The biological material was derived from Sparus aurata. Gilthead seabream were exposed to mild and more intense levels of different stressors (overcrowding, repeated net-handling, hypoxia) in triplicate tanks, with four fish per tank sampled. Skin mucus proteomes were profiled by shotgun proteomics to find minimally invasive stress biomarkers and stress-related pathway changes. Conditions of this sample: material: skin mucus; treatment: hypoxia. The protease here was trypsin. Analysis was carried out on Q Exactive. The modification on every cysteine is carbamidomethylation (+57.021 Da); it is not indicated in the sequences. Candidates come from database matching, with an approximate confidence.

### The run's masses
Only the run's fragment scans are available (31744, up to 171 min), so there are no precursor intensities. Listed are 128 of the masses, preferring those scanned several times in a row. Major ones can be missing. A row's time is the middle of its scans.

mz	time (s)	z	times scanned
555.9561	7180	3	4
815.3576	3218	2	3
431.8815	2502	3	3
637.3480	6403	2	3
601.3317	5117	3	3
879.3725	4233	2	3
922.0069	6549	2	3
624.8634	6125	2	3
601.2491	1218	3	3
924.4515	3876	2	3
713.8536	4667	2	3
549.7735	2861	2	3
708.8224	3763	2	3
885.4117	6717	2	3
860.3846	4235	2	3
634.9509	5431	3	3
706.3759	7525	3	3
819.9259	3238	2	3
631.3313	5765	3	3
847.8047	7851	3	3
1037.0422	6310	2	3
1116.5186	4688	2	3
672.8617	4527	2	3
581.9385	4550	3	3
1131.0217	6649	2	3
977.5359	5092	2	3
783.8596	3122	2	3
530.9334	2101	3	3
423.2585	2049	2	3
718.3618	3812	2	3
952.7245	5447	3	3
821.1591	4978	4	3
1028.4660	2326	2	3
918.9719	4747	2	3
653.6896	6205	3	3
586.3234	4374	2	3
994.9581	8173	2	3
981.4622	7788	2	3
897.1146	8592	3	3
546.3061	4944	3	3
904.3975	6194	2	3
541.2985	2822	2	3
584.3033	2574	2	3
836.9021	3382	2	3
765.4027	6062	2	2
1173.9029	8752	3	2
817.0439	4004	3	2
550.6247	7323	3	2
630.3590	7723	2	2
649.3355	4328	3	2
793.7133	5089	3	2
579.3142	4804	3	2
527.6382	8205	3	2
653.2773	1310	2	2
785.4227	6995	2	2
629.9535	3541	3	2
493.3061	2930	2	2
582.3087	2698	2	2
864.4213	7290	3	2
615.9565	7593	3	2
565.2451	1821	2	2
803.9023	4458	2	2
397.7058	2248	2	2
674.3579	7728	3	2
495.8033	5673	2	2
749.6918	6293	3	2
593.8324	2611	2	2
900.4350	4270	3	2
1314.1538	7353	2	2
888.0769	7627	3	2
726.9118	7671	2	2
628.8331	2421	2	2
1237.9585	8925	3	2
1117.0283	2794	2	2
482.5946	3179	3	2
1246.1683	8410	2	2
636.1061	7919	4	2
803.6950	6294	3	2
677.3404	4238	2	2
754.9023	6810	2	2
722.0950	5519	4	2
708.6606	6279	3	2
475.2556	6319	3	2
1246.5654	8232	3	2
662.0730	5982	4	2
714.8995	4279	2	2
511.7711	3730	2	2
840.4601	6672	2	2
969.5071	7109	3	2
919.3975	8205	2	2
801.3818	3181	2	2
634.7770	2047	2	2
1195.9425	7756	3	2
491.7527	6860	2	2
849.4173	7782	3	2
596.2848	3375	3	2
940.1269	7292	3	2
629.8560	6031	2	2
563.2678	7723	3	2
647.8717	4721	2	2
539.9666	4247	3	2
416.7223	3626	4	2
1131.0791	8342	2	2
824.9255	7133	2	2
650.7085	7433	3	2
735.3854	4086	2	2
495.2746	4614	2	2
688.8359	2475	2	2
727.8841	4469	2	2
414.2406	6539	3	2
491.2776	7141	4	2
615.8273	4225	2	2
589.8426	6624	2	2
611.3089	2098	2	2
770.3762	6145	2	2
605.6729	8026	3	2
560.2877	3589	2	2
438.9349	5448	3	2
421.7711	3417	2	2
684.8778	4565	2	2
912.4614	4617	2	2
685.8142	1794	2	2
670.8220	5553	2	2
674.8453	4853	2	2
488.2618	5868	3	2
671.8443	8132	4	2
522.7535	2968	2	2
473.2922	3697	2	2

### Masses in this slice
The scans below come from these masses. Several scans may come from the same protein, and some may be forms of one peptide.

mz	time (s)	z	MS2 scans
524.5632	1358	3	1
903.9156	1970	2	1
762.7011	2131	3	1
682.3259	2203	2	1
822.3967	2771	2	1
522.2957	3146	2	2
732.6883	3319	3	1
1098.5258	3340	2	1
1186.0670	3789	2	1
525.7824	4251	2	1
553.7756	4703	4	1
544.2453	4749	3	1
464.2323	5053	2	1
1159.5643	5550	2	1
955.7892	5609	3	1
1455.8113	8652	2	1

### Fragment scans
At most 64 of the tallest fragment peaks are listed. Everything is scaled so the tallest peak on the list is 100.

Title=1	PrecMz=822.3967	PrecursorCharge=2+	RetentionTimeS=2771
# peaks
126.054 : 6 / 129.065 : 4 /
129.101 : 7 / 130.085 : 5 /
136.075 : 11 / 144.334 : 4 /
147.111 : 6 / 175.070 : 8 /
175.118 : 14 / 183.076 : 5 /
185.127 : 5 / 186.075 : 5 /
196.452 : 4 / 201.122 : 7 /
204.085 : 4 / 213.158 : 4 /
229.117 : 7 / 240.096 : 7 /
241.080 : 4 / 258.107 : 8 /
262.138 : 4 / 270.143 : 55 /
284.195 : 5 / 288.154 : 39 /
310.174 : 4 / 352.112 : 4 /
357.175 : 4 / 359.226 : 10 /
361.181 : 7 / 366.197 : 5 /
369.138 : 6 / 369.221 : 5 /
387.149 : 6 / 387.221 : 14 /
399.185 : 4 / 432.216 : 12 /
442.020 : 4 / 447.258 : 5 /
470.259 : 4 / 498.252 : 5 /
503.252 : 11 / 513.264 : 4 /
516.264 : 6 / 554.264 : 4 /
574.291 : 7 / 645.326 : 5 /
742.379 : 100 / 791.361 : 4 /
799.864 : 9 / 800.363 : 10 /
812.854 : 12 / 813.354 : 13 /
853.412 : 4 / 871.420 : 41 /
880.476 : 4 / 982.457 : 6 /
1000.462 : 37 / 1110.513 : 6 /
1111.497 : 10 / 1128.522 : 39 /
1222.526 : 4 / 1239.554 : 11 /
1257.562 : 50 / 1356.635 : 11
Peak labels: 129.065 AG internal, 175.070 b(2), 175.118 y(1), 201.122 SL internal, 213.158 LV internal, 229.117 VE internal, 240.096 EQ-H2O internal, 258.107 EQ internal, 270.143 b(3)-H2O, 288.154 b(3), 357.175 VEQ internal, 359.226 a(4), 361.181 y(3), 369.138 EQE-H2O internal, 387.149 EQE internal, 387.221 b(4), 432.216 y(4), 470.259 LVEQ internal, 498.252 b(5)-H2O, 503.252 y(5), 516.264 b(5), 574.291 y(6), 645.326 y(7), 742.379 y(8), 853.412 y(9)-H2O, 871.420 y(9), 982.457 y(10)-H2O, 1000.462 y(10), 1110.513 y(11)-H2O, 1111.497 y(11)-NH3, 1128.522 y(11), 1239.554 y(12)-H2O, 1257.562 y(12), 1356.635 y(13)
Ranking:
  SSLVEQEEPAAAAGER (firm, 99%)
From: Uncharacterized LOC115578787 (LOC115578787, A0A671VS94)

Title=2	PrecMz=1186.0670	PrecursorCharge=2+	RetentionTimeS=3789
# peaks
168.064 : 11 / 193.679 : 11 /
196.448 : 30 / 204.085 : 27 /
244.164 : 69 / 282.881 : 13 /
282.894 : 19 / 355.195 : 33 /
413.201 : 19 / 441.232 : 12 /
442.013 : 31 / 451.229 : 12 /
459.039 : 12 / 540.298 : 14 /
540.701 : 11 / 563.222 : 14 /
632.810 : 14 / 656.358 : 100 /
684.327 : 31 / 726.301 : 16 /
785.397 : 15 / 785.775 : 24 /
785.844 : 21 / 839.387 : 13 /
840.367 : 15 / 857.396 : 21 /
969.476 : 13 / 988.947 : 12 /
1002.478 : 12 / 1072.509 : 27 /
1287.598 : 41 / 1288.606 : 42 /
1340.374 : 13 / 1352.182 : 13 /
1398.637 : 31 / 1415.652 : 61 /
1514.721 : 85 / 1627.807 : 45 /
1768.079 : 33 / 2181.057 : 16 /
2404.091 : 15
Peak labels: 244.164 y(2), 355.195 y(3)-H2O, 413.201 EPSV internal, 441.232 PTEI internal, 540.298 PTEIV internal, 656.358 y(6), 726.301 b(8)-H2O, 785.397 y(7), 839.387 b(9)-H2O, 840.367 b(9)-NH3, 857.396 b(9), 1072.509 y(10), 1287.598 y(12), 1288.606 y(12) isotope, 1398.637 y(13)-NH3, 1415.652 y(13), 1514.721 y(14), 1627.807 y(15)
Ranking:
  SASNGPTEIVQTNGETEPSVEPK (good, 90%)
From: AP-1 complex subunit gamma (AP1G1, A0A671XXD9)

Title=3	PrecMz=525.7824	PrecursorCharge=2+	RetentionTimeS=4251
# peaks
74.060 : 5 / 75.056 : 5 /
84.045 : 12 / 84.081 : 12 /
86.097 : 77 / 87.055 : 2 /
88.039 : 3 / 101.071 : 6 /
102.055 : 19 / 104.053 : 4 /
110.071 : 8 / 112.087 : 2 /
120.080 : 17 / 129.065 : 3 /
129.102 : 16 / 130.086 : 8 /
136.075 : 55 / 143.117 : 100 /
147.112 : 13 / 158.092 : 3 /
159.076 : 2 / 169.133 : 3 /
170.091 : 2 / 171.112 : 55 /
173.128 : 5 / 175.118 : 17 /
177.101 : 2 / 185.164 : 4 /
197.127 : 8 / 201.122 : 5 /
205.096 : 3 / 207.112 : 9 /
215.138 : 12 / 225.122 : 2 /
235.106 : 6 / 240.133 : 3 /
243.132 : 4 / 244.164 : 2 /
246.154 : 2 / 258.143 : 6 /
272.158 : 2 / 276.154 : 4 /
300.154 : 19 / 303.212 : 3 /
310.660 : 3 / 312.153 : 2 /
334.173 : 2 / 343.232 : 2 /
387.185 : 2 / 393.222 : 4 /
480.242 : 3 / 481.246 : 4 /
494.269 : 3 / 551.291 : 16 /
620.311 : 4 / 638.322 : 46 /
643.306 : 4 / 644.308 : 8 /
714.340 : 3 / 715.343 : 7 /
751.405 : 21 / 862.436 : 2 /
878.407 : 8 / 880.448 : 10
Peak labels: 74.060 imm T, 84.045 imm E-H2O, 86.097 imm L/I, 102.055 imm E, 112.087 imm R-NH3, 120.080 imm F, 143.117 a(2), 158.092 y(1)-NH3, 159.076 GT internal, 171.112 b(2), 173.128 IS-CO internal, 175.118 y(1), 201.122 IS internal, 215.138 LE-CO internal, 225.122 LE-H2O internal, 240.133 ISG-H2O internal, 243.132 LE internal, 246.154 y(2), 258.143 ISG internal, 272.158 a(3), 300.154 b(3), 310.660 y(6)-H2O^2, 387.185 EISG internal, 393.222 y(3), 494.269 y(4), 551.291 y(5), 620.311 y(6)-H2O, 638.322 y(6), 751.405 y(7), 862.436 y(8)-H2O, 880.448 y(8)
Ranking:
  GLEISGTFAR (firm, 99%)
From: AP complex subunit beta (AP1B1, A0A671V489)

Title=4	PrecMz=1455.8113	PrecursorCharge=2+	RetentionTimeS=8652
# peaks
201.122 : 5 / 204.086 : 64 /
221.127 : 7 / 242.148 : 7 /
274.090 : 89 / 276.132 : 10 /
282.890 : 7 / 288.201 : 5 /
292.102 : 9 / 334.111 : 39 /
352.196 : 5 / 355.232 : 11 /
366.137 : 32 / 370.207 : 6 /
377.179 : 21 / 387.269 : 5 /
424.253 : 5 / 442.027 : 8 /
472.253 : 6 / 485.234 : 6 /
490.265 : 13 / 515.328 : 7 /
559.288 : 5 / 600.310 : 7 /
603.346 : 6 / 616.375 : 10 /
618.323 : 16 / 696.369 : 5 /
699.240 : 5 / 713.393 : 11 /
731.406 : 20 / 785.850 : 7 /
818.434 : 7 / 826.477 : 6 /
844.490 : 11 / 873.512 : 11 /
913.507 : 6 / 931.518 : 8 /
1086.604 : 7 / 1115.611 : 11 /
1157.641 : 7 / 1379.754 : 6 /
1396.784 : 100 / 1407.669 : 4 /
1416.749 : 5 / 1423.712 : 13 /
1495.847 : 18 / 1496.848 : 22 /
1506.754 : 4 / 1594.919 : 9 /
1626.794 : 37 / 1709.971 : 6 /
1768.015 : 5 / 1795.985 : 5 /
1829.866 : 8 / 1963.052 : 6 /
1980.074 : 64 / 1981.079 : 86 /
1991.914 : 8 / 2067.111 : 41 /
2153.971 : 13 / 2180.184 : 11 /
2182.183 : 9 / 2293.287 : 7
Peak labels: 201.122 LS internal, 221.127 a(2), 242.148 QL internal, 276.132 FQ internal, 288.201 y(2), 355.232 LQL internal, 370.207 QLQ internal, 377.179 b(3), 387.269 y(3), 472.253 b(4)-H2O, 485.234 PSSNV internal, 490.265 b(4), 515.328 y(4), 600.310 b(5)-H2O, 616.375 y(5), 618.323 b(5), 713.393 b(6)-H2O, 731.406 b(6), 826.477 b(7)-H2O, 844.490 b(7), 873.512 y(8), 913.507 b(8)-H2O, 931.518 b(8), 1115.611 b(10), 1379.754 y(13)-NH3, 1396.784 y(13), 1495.847 y(14), 1496.848 y(14) isotope, 1594.919 y(15), 1795.985 b(17), 1963.052 y(19)-NH3, 1980.074 y(19), 1981.079 y(19) isotope, 2067.111 y(20), 2180.184 y(21), 2293.287 y(22)
Ranking:
  TFQLQLLSPSSNVVPALNQGTVTQVIR (firm, 99%)
From: AP-1 complex subunit gamma (AP1G1, A0A671XXD9)

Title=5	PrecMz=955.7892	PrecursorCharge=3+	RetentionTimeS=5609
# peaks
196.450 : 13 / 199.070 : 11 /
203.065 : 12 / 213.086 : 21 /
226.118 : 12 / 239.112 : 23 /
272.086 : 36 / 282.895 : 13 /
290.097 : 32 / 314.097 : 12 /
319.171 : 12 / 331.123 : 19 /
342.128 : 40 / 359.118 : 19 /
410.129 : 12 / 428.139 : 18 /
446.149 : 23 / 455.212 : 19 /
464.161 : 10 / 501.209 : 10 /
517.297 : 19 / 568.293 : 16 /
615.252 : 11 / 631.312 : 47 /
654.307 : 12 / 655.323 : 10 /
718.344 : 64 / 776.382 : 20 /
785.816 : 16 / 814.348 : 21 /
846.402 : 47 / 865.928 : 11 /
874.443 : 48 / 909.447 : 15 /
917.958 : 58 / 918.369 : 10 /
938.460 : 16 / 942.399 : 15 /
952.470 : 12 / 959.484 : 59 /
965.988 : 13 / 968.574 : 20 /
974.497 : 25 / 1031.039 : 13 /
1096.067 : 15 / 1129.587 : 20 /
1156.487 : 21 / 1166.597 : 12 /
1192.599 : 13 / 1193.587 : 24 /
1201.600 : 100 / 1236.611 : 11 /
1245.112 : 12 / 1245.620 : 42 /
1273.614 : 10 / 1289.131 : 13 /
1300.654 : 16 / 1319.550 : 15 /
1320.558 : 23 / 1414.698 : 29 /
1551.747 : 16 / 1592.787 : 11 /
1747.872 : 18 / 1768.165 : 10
Peak labels: 203.065 SD internal, 213.086 PD internal, 272.086 b(3)-H2O, 290.097 b(3), 319.171 y(3), 342.128 PDE internal, 359.118 b(4)-H2O, 446.149 b(5)-H2O, 455.212 PDEL internal, 464.161 b(5), 568.293 PDELL internal, 631.312 y(6), 655.323 PDELLS internal, 718.344 y(7), 776.382 y(15)^2, 846.402 y(8), 865.928 y(17)-NH3^2, 874.443 y(17)^2, 909.447 y(18)-NH3^2, 917.958 y(18)^2, 918.369 b(9), 959.484 y(9), 965.988 y(19)-NH3^2, 974.497 y(19)^2, 1031.039 y(20)^2, 1129.587 y(11), 1192.599 y(23)-H2O^2, 1201.600 y(23)^2, 1236.611 y(24)-NH3^2, 1245.112 y(24)^2, 1300.654 y(13), 1414.698 y(14), 1551.747 y(15), 1747.872 y(17)
Ranking:
  SSDSSPDELLSPVHNGNGILQSPNTGSR (firm, 99%)
From: Uncharacterized LOC115578787 (LOC115578787, A0A671VS94)

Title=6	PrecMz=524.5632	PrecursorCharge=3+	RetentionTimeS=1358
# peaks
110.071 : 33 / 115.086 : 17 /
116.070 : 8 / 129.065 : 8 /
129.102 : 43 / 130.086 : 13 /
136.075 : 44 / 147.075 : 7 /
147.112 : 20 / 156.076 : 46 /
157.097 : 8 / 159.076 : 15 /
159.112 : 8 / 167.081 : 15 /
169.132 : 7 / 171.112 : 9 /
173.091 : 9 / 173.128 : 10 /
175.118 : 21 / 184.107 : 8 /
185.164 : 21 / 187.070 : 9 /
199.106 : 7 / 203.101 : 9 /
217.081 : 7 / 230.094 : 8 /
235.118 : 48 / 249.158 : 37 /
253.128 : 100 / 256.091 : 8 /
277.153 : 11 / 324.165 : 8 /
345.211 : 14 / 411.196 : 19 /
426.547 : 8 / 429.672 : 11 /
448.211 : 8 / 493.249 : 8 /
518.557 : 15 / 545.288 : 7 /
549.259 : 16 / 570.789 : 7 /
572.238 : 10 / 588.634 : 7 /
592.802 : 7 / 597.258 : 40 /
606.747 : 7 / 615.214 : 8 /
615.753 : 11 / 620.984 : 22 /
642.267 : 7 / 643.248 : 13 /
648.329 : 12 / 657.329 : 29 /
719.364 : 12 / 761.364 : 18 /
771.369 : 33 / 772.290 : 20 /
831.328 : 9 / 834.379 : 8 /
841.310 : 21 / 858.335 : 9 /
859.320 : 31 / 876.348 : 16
Peak labels: 110.071 imm H, 156.076 y(1), 235.118 y(2)-H2O, 253.128 y(2), 324.165 y(3), 411.196 y(4), 429.672 b(7)-H2O^2, 518.557 prec-H2O^3, 572.238 b(10)-H2O^2, 597.258 y(6), 615.753 b(11)-H2O^2, 642.267 b(5)-H2O, 643.248 b(5)-NH3, 772.290 b(6)-NH3, 858.335 b(7)-H2O, 859.320 b(7)-NH3, 876.348 b(7)
Ranking:
  QMERDESVGESAPH (good, 90%)
From: F-actin-capping protein subunit beta (CAPZB, A0A671TJJ0)

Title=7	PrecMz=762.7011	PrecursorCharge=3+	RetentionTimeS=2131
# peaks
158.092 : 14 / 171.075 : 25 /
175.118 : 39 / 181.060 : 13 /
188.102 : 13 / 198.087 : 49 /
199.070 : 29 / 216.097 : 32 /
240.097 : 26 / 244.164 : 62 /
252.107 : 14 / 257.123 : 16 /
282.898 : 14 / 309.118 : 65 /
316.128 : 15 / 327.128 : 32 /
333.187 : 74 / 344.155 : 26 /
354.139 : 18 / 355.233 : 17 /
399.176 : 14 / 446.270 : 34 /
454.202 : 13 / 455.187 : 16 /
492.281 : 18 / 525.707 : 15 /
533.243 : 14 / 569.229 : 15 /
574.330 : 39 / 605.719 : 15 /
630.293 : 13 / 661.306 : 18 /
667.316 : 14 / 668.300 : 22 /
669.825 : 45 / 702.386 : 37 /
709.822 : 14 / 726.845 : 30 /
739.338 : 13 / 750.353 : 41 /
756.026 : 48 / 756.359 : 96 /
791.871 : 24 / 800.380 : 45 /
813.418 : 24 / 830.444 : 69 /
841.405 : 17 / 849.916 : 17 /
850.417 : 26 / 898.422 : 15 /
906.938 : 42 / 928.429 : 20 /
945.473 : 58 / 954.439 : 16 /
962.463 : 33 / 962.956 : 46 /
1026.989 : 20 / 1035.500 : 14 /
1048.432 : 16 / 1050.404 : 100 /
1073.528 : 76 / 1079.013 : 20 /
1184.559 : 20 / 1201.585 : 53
Peak labels: 158.092 y(1)-NH3, 175.118 y(1), 188.102 a(2), 198.087 b(2)-H2O, 199.070 b(2)-NH3, 216.097 b(2), 252.107 NH internal, 257.123 QQ internal, 327.128 b(3)-NH3, 333.187 y(3), 344.155 b(3), 399.176 FNH internal, 446.270 y(4), 454.202 b(4)-H2O, 455.187 b(4)-NH3, 533.243 b(9)-H2O^2, 569.229 b(5)-NH3, 574.330 y(5), 661.306 b(11)-H2O^2, 667.316 b(6)-H2O, 668.300 b(6)-NH3, 669.825 y(11)^2, 702.386 y(6), 726.845 y(12)^2, 756.026 prec-H2O^3, 756.359 prec-NH3^3, 791.871 y(13)-NH3^2, 800.380 y(13)^2, 813.418 y(7)-NH3, 830.444 y(7), 841.405 y(14)-NH3^2, 849.916 y(14)^2, 850.417 y(14)^2 isotope, 898.422 y(15)-NH3^2, 906.938 y(15)^2, 928.429 b(8)-H2O, 945.473 y(8), 1073.528 y(9), 1184.559 y(10)-NH3, 1201.585 y(10)
Ranking:
  QSQQNVFNHQQDQQQIGTR with an M+2 precursor (firm, 99%)
From: Uncharacterized LOC115578787 (LOC115578787, A0A671VS94)

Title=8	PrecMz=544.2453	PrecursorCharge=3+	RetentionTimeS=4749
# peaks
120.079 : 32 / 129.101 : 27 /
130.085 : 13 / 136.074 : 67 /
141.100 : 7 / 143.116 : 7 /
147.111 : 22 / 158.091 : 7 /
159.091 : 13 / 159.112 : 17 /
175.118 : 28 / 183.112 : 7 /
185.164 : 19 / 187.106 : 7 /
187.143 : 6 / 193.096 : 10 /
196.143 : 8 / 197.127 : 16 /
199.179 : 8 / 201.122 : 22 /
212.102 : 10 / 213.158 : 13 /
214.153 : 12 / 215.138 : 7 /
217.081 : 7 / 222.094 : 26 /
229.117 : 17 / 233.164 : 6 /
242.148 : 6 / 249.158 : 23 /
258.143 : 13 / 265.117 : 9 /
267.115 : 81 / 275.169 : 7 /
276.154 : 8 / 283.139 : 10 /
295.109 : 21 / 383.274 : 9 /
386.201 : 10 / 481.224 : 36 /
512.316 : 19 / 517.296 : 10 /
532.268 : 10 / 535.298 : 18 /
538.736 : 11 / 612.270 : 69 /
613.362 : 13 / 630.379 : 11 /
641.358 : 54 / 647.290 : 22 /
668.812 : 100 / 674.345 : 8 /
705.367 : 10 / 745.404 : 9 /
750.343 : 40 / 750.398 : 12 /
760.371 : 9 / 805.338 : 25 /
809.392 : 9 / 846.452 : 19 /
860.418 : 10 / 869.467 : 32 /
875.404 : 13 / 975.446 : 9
Peak labels: 120.079 imm F, 136.074 imm Y, 158.091 y(1)-NH3, 175.118 y(1), 267.115 a(2), 295.109 b(2), 481.224 y(8)^2, 538.736 y(9)^2, 612.270 y(10)^2, 668.812 y(11)^2, 750.343 y(12)^2, 805.338 y(7)
Ranking:
  MYIFDRPGMCGQR (firm, 99%)
From: Uncharacterized LOC115578787 (LOC115578787, A0A671VS94)

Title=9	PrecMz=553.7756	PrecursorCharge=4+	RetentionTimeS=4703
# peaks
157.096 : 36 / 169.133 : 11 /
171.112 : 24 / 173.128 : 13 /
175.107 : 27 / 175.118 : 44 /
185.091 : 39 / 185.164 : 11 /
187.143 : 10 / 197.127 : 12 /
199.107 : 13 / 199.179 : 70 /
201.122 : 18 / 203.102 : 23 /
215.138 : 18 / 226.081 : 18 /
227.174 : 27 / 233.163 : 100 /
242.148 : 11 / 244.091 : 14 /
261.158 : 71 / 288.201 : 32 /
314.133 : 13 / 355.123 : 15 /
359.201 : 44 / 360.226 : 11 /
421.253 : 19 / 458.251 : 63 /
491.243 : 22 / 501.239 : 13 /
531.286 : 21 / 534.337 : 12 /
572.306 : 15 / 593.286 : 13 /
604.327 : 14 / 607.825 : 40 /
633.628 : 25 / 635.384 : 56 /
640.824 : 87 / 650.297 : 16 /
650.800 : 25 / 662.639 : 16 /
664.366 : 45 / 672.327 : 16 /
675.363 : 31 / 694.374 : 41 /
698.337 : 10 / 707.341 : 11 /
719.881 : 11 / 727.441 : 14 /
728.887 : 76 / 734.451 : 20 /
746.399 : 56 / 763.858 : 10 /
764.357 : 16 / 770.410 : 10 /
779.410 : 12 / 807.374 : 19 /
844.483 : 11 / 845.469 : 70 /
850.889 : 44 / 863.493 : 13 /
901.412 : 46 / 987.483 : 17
Peak labels: 175.118 y(1), 199.179 a(2), 227.174 b(2), 314.133 PTD internal, 359.201 y(3), 633.628 y(17)^3, 640.824 y(11)^2, 662.639 y(18)^3, 672.327 y(6), 698.337 y(12)^2, 763.858 y(13)^2, 764.357 y(13)^2 isotope, 807.374 y(14)^2, 850.889 y(15)^2, 901.412 y(16)^2, 987.483 y(9)
Ranking:
  LLSPTSSMDHRPFAPTDSPR (firm, 99%)
From: Uncharacterized LOC115578787 (LOC115578787, A0A671VS94)

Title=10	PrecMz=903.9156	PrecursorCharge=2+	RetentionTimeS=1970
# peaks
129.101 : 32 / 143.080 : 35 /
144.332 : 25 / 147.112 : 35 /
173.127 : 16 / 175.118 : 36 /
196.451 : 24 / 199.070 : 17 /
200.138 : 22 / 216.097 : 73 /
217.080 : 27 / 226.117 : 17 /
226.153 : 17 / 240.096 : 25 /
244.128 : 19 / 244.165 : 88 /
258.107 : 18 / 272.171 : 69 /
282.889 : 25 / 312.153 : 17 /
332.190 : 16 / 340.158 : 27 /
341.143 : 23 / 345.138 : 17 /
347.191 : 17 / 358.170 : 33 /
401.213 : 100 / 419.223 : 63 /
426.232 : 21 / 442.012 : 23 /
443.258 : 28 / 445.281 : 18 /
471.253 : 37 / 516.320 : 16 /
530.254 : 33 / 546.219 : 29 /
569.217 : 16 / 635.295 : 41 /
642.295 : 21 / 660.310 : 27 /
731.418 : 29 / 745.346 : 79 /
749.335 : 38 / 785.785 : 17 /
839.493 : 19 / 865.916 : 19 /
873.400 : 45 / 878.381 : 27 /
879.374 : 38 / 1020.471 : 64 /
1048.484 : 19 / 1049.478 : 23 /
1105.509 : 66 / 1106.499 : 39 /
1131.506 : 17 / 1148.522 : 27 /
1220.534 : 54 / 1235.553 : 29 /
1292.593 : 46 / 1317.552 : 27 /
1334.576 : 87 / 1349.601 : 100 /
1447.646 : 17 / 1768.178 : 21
Peak labels: 173.127 a(2), 175.118 y(1), 312.153 b(3)-H2O, 345.138 SEQ internal, 401.213 y(3), 530.254 y(4), 745.346 y(6), 873.400 y(7), 1020.471 y(8), 1131.506 b(11)-H2O, 1148.522 y(9), 1235.553 y(10), 1292.593 y(11), 1349.601 y(12)
Ranking:
  ISEQGGSQFQSQEPER (firm, 99%)
From: Uncharacterized LOC115578787 (LOC115578787, A0A671VS94)

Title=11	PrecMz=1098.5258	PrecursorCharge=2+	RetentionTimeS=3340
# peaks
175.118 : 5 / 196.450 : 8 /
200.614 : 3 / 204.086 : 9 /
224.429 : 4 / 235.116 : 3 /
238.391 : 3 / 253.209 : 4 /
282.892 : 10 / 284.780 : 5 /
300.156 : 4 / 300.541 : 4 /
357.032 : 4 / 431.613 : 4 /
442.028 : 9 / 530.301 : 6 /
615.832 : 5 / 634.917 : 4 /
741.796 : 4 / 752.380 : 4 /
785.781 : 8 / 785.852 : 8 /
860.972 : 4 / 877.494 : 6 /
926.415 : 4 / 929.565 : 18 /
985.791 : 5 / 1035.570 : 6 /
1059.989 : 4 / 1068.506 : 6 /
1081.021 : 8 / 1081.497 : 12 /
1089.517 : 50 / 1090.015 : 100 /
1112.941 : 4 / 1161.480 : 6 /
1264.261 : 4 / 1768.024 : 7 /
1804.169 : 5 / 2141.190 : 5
Peak labels: 175.118 y(1), 235.116 PH internal, 530.301 y(5), 877.494 y(8), 926.415 b(17)^2, 1035.570 y(10), 1089.517 prec-H2O^2, 1090.015 prec-NH3^2, 1161.480 b(10)
Ranking:
  QMERDESVGESAPHIANIGR (good, 90%)
From: F-actin-capping protein subunit beta (CAPZB, A0A671TJJ0)

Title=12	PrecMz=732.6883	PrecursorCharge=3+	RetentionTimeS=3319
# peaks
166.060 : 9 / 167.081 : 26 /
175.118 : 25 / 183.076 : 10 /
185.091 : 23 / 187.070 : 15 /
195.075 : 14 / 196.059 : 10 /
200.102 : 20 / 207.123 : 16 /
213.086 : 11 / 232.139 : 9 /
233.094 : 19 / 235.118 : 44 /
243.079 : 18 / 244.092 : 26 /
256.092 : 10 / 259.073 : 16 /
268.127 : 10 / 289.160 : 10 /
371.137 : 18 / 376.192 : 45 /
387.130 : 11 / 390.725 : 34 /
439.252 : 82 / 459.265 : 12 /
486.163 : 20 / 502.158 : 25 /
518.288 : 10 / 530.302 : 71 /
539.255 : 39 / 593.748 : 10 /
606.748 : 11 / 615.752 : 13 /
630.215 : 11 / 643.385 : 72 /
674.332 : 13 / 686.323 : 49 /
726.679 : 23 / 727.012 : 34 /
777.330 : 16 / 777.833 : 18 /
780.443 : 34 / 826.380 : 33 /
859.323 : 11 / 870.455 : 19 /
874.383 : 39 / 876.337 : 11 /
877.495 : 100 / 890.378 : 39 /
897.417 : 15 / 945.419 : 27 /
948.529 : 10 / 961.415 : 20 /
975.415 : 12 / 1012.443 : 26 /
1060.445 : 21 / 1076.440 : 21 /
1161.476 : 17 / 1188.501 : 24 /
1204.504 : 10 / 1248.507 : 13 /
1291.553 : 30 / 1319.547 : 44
The same neutral mass as scan 11, at another charge and at about the same time. Shared peaks include that scan's b(10), y(1), y(5) and y(8).
Peak labels: 175.118 y(1), 187.070 GE internal, 207.123 PH-CO internal, 232.139 y(2), 235.118 PH internal, 243.079 b(2)-NH3, 371.137 b(3)-H2O, 390.725 y(7)^2, 439.252 y(8)^2, 459.265 y(4), 518.288 y(10)^2, 530.302 y(5), 615.752 b(11)-H2O^2, 643.385 y(6), 726.679 prec-H2O^3, 727.012 prec-NH3^3, 777.330 b(14)^2, 777.833 b(14)^2 isotope, 780.443 y(7), 859.323 b(7)-NH3, 877.495 y(8), 948.529 y(9), 975.415 b(8), 1161.476 b(10), 1248.507 b(11), 1291.553 a(12), 1319.547 b(12)
Ranking:
  QMERDESVGESAPHIANIGR (firm, 99%)
From: F-actin-capping protein subunit beta (CAPZB, A0A671TJJ0)
Likely also present: EMQDAGM[Oxidation]FYSNR [z=2] - 289.160 y(2), 376.192 y(3), 539.255 y(4), 686.323 y(5), 890.378 y(7), 961.415 y(8), 1076.440 y(9), 1204.504 y(10)

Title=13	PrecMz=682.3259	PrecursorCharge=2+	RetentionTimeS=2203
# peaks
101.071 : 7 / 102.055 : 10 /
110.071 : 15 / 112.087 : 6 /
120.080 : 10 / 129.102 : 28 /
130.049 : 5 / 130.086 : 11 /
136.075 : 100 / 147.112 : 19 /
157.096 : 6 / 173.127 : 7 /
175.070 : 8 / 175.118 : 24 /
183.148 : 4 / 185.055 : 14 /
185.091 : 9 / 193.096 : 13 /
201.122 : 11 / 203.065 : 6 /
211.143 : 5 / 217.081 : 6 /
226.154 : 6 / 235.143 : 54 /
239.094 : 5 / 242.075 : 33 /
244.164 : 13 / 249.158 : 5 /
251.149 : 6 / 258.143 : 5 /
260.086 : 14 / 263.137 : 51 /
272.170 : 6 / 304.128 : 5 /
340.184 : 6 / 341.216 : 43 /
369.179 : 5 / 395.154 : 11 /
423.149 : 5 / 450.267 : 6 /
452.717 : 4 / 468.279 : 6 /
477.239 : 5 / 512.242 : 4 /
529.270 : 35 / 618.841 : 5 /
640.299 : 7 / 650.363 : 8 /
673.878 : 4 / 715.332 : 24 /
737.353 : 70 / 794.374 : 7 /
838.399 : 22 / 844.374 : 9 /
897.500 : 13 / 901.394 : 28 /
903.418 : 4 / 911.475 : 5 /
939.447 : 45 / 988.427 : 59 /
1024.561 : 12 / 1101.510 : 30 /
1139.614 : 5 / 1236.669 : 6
Peak labels: 102.055 imm E, 112.087 imm R-NH3, 136.075 imm Y, 173.127 LS-CO internal, 175.118 y(1), 201.122 LS internal, 235.143 a(2), 258.143 LSG internal, 263.137 b(2), 512.242 y(5)-NH3, 529.270 y(5), 640.299 y(6)-H2O, 715.332 y(7), 844.374 y(8), 901.394 y(9), 988.427 y(10), 1101.510 y(11)
Ranking:
  VYLSGEGEPAGER (firm, 99%)
From: Uncharacterized LOC115578787 (LOC115578787, A0A671VS94)
Likely also present: DSGYTTPYNSTR [z=2] - 203.065 b(2), 260.086 b(3), 423.149 b(4), 477.239 y(4), 737.353 y(6), 838.399 y(7), 939.447 y(8)

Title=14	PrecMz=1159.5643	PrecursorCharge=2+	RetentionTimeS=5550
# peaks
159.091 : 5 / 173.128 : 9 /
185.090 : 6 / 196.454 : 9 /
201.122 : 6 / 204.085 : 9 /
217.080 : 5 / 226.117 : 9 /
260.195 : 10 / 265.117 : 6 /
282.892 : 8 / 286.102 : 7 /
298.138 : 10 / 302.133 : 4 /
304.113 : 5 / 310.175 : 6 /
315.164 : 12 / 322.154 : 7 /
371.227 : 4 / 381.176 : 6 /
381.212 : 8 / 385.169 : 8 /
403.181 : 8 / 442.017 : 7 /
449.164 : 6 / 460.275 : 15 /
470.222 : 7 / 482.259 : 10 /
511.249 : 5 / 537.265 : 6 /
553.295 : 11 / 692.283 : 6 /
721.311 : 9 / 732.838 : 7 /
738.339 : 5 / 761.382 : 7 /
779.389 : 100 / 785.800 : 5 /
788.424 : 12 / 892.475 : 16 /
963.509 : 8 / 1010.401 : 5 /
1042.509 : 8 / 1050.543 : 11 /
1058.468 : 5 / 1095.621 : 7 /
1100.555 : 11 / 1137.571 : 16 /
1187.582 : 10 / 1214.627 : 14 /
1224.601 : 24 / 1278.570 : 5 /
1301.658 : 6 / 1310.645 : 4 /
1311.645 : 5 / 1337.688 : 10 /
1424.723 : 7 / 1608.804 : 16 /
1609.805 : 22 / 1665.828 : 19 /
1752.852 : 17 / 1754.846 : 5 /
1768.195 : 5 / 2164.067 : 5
Peak labels: 173.128 SL-CO internal, 185.090 PS internal, 201.122 SL internal, 217.080 DT internal, 265.117 TY internal, 286.102 SDT-H2O internal, 298.138 PEA internal, 302.133 b(3), 304.113 SDT internal, 310.175 y(2), 381.212 y(3), 385.169 b(4)-H2O, 403.181 b(4), 470.222 PEATA internal, 482.259 y(4), 553.295 y(5), 692.283 b(7)-H2O, 761.382 y(7)-H2O, 779.389 y(7), 892.475 y(8), 963.509 y(9), 1050.543 y(10), 1137.571 y(11), 1224.601 y(12), 1337.688 y(13), 1424.723 y(14), 1608.804 y(16), 1609.805 y(16) isotope, 1665.828 y(17), 1752.852 y(18)
Ranking:
  VSDTYSGPSSLSSSALPEATAYK (good, 90%)
From: Uncharacterized LOC115578787 (LOC115578787, A0A671VS94)

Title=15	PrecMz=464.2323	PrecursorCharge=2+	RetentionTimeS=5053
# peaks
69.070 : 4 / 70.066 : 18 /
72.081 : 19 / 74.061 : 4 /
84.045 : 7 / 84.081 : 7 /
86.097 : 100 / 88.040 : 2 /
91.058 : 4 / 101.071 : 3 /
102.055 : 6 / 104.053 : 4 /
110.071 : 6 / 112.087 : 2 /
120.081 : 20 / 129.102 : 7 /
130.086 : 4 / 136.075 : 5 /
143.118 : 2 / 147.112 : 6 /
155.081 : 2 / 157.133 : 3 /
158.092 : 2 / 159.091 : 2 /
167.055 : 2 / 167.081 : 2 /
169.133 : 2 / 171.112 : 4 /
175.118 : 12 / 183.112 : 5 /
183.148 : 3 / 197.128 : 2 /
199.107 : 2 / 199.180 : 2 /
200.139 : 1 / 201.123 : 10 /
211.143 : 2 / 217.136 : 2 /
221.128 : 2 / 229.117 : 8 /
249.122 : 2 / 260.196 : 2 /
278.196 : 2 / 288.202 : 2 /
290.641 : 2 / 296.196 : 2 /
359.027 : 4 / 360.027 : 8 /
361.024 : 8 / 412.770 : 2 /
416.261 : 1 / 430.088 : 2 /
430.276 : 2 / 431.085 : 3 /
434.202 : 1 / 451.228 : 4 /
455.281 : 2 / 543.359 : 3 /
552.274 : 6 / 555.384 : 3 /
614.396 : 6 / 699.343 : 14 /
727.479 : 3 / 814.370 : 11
Peak labels: 74.061 imm T, 84.045 imm E-H2O, 86.097 imm L/I, 88.040 imm D, 102.055 imm E, 112.087 imm R-NH3, 120.081 imm F, 158.092 y(1)-NH3, 175.118 y(1), 201.123 a(2), 221.128 FT-CO internal, 229.117 b(2), 249.122 FT internal, 434.202 y(3)-NH3, 451.228 y(3), 552.274 y(4), 699.343 y(5), 814.370 y(6)
Ranking:
  IDFTFER (firm, 99%)
From: AP-1 complex subunit gamma (AP1G1, A0A671XXD9)

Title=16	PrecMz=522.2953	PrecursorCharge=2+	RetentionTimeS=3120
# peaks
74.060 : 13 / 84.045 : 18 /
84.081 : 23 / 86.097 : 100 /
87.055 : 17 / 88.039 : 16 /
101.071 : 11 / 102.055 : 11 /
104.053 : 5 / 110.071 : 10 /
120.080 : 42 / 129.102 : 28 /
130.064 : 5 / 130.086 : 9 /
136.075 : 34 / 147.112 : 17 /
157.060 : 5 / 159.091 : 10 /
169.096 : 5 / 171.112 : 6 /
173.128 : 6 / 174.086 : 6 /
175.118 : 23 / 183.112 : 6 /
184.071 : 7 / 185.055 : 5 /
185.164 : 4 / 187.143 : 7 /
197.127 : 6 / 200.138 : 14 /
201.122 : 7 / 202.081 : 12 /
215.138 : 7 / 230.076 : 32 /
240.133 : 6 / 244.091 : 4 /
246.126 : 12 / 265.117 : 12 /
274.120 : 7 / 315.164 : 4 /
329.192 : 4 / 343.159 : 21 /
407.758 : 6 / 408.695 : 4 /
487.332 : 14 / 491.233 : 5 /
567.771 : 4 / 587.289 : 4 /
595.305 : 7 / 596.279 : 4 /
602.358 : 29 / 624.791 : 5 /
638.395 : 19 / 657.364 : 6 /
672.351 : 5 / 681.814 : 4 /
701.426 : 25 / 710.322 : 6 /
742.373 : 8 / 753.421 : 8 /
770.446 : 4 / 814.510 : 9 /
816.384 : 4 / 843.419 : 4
Peak labels: 84.081 imm K-NH3, 86.097 imm L/I, 87.055 a(1), 88.039 imm D, 175.118 y(1), 202.081 a(2), 230.076 b(2), 315.164 a(3), 343.159 b(3), 407.758 y(7)^2, 487.332 y(4), 602.358 y(5), 701.426 y(6), 814.510 y(7)
Ranking:
  NDLVDALKR (firm, 99%)
From: F-actin-capping protein subunit beta (CAPZB, A0A671TJJ0)

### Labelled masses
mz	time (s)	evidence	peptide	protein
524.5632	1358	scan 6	QMERDESVGESAPH	CAPZB
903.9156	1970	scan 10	ISEQGGSQFQSQEPER	Uncharacterized LOC115578787 (A0A671VS94)
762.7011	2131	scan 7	QSQQNVFNHQQDQQQIGTR with an M+2 precursor	Uncharacterized LOC115578787 (A0A671VS94)
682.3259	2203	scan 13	VYLSGEGEPAGER	Uncharacterized LOC115578787 (A0A671VS94)
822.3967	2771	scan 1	SSLVEQEEPAAAAGER	Uncharacterized LOC115578787 (A0A671VS94)
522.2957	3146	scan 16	NDLVDALKR	CAPZB
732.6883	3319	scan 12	QMERDESVGESAPHIANIGR	CAPZB
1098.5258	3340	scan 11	QMERDESVGESAPHIANIGR	CAPZB
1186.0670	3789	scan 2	SASNGPTEIVQTNGETEPSVEPK	AP1G1
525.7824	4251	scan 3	GLEISGTFAR	AP1B1
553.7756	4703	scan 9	LLSPTSSMDHRPFAPTDSPR	Uncharacterized LOC115578787 (A0A671VS94)
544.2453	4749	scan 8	MYIFDRPGMCGQR	Uncharacterized LOC115578787 (A0A671VS94)
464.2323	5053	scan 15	IDFTFER	AP1G1
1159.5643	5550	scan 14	VSDTYSGPSSLSSSALPEATAYK	Uncharacterized LOC115578787 (A0A671VS94)
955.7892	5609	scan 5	SSDSSPDELLSPVHNGNGILQSPNTGSR	Uncharacterized LOC115578787 (A0A671VS94)
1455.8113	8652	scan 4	TFQLQLLSPSSNVVPALNQGTVTQVIR	AP1G1

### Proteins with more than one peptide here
- Scans 1, 5, 7, 8, 9, 10, 13 and 14: 8 peptides of Uncharacterized LOC115578787 (LOC115578787, A0A671VS94). These scans cover residues 1234-1256, 1286-1298, 1304-1319, 1495-1513, 1532-1559, 1661-1680, 1724-1739 and 1769-1781 of its 2486 residues.
- Scans 2, 4 and 15: 3 peptides of AP-1 complex subunit gamma (AP1G1, A0A671XXD9). These scans cover residues 592-614, 717-723 and 757-783 of its 822 residues.
- Scans 6, 11, 12 and 16: 3 peptides of F-actin-capping protein subunit beta (CAPZB, A0A671TJJ0). These scans cover residues 204-223 and 268-276 of its 280 residues.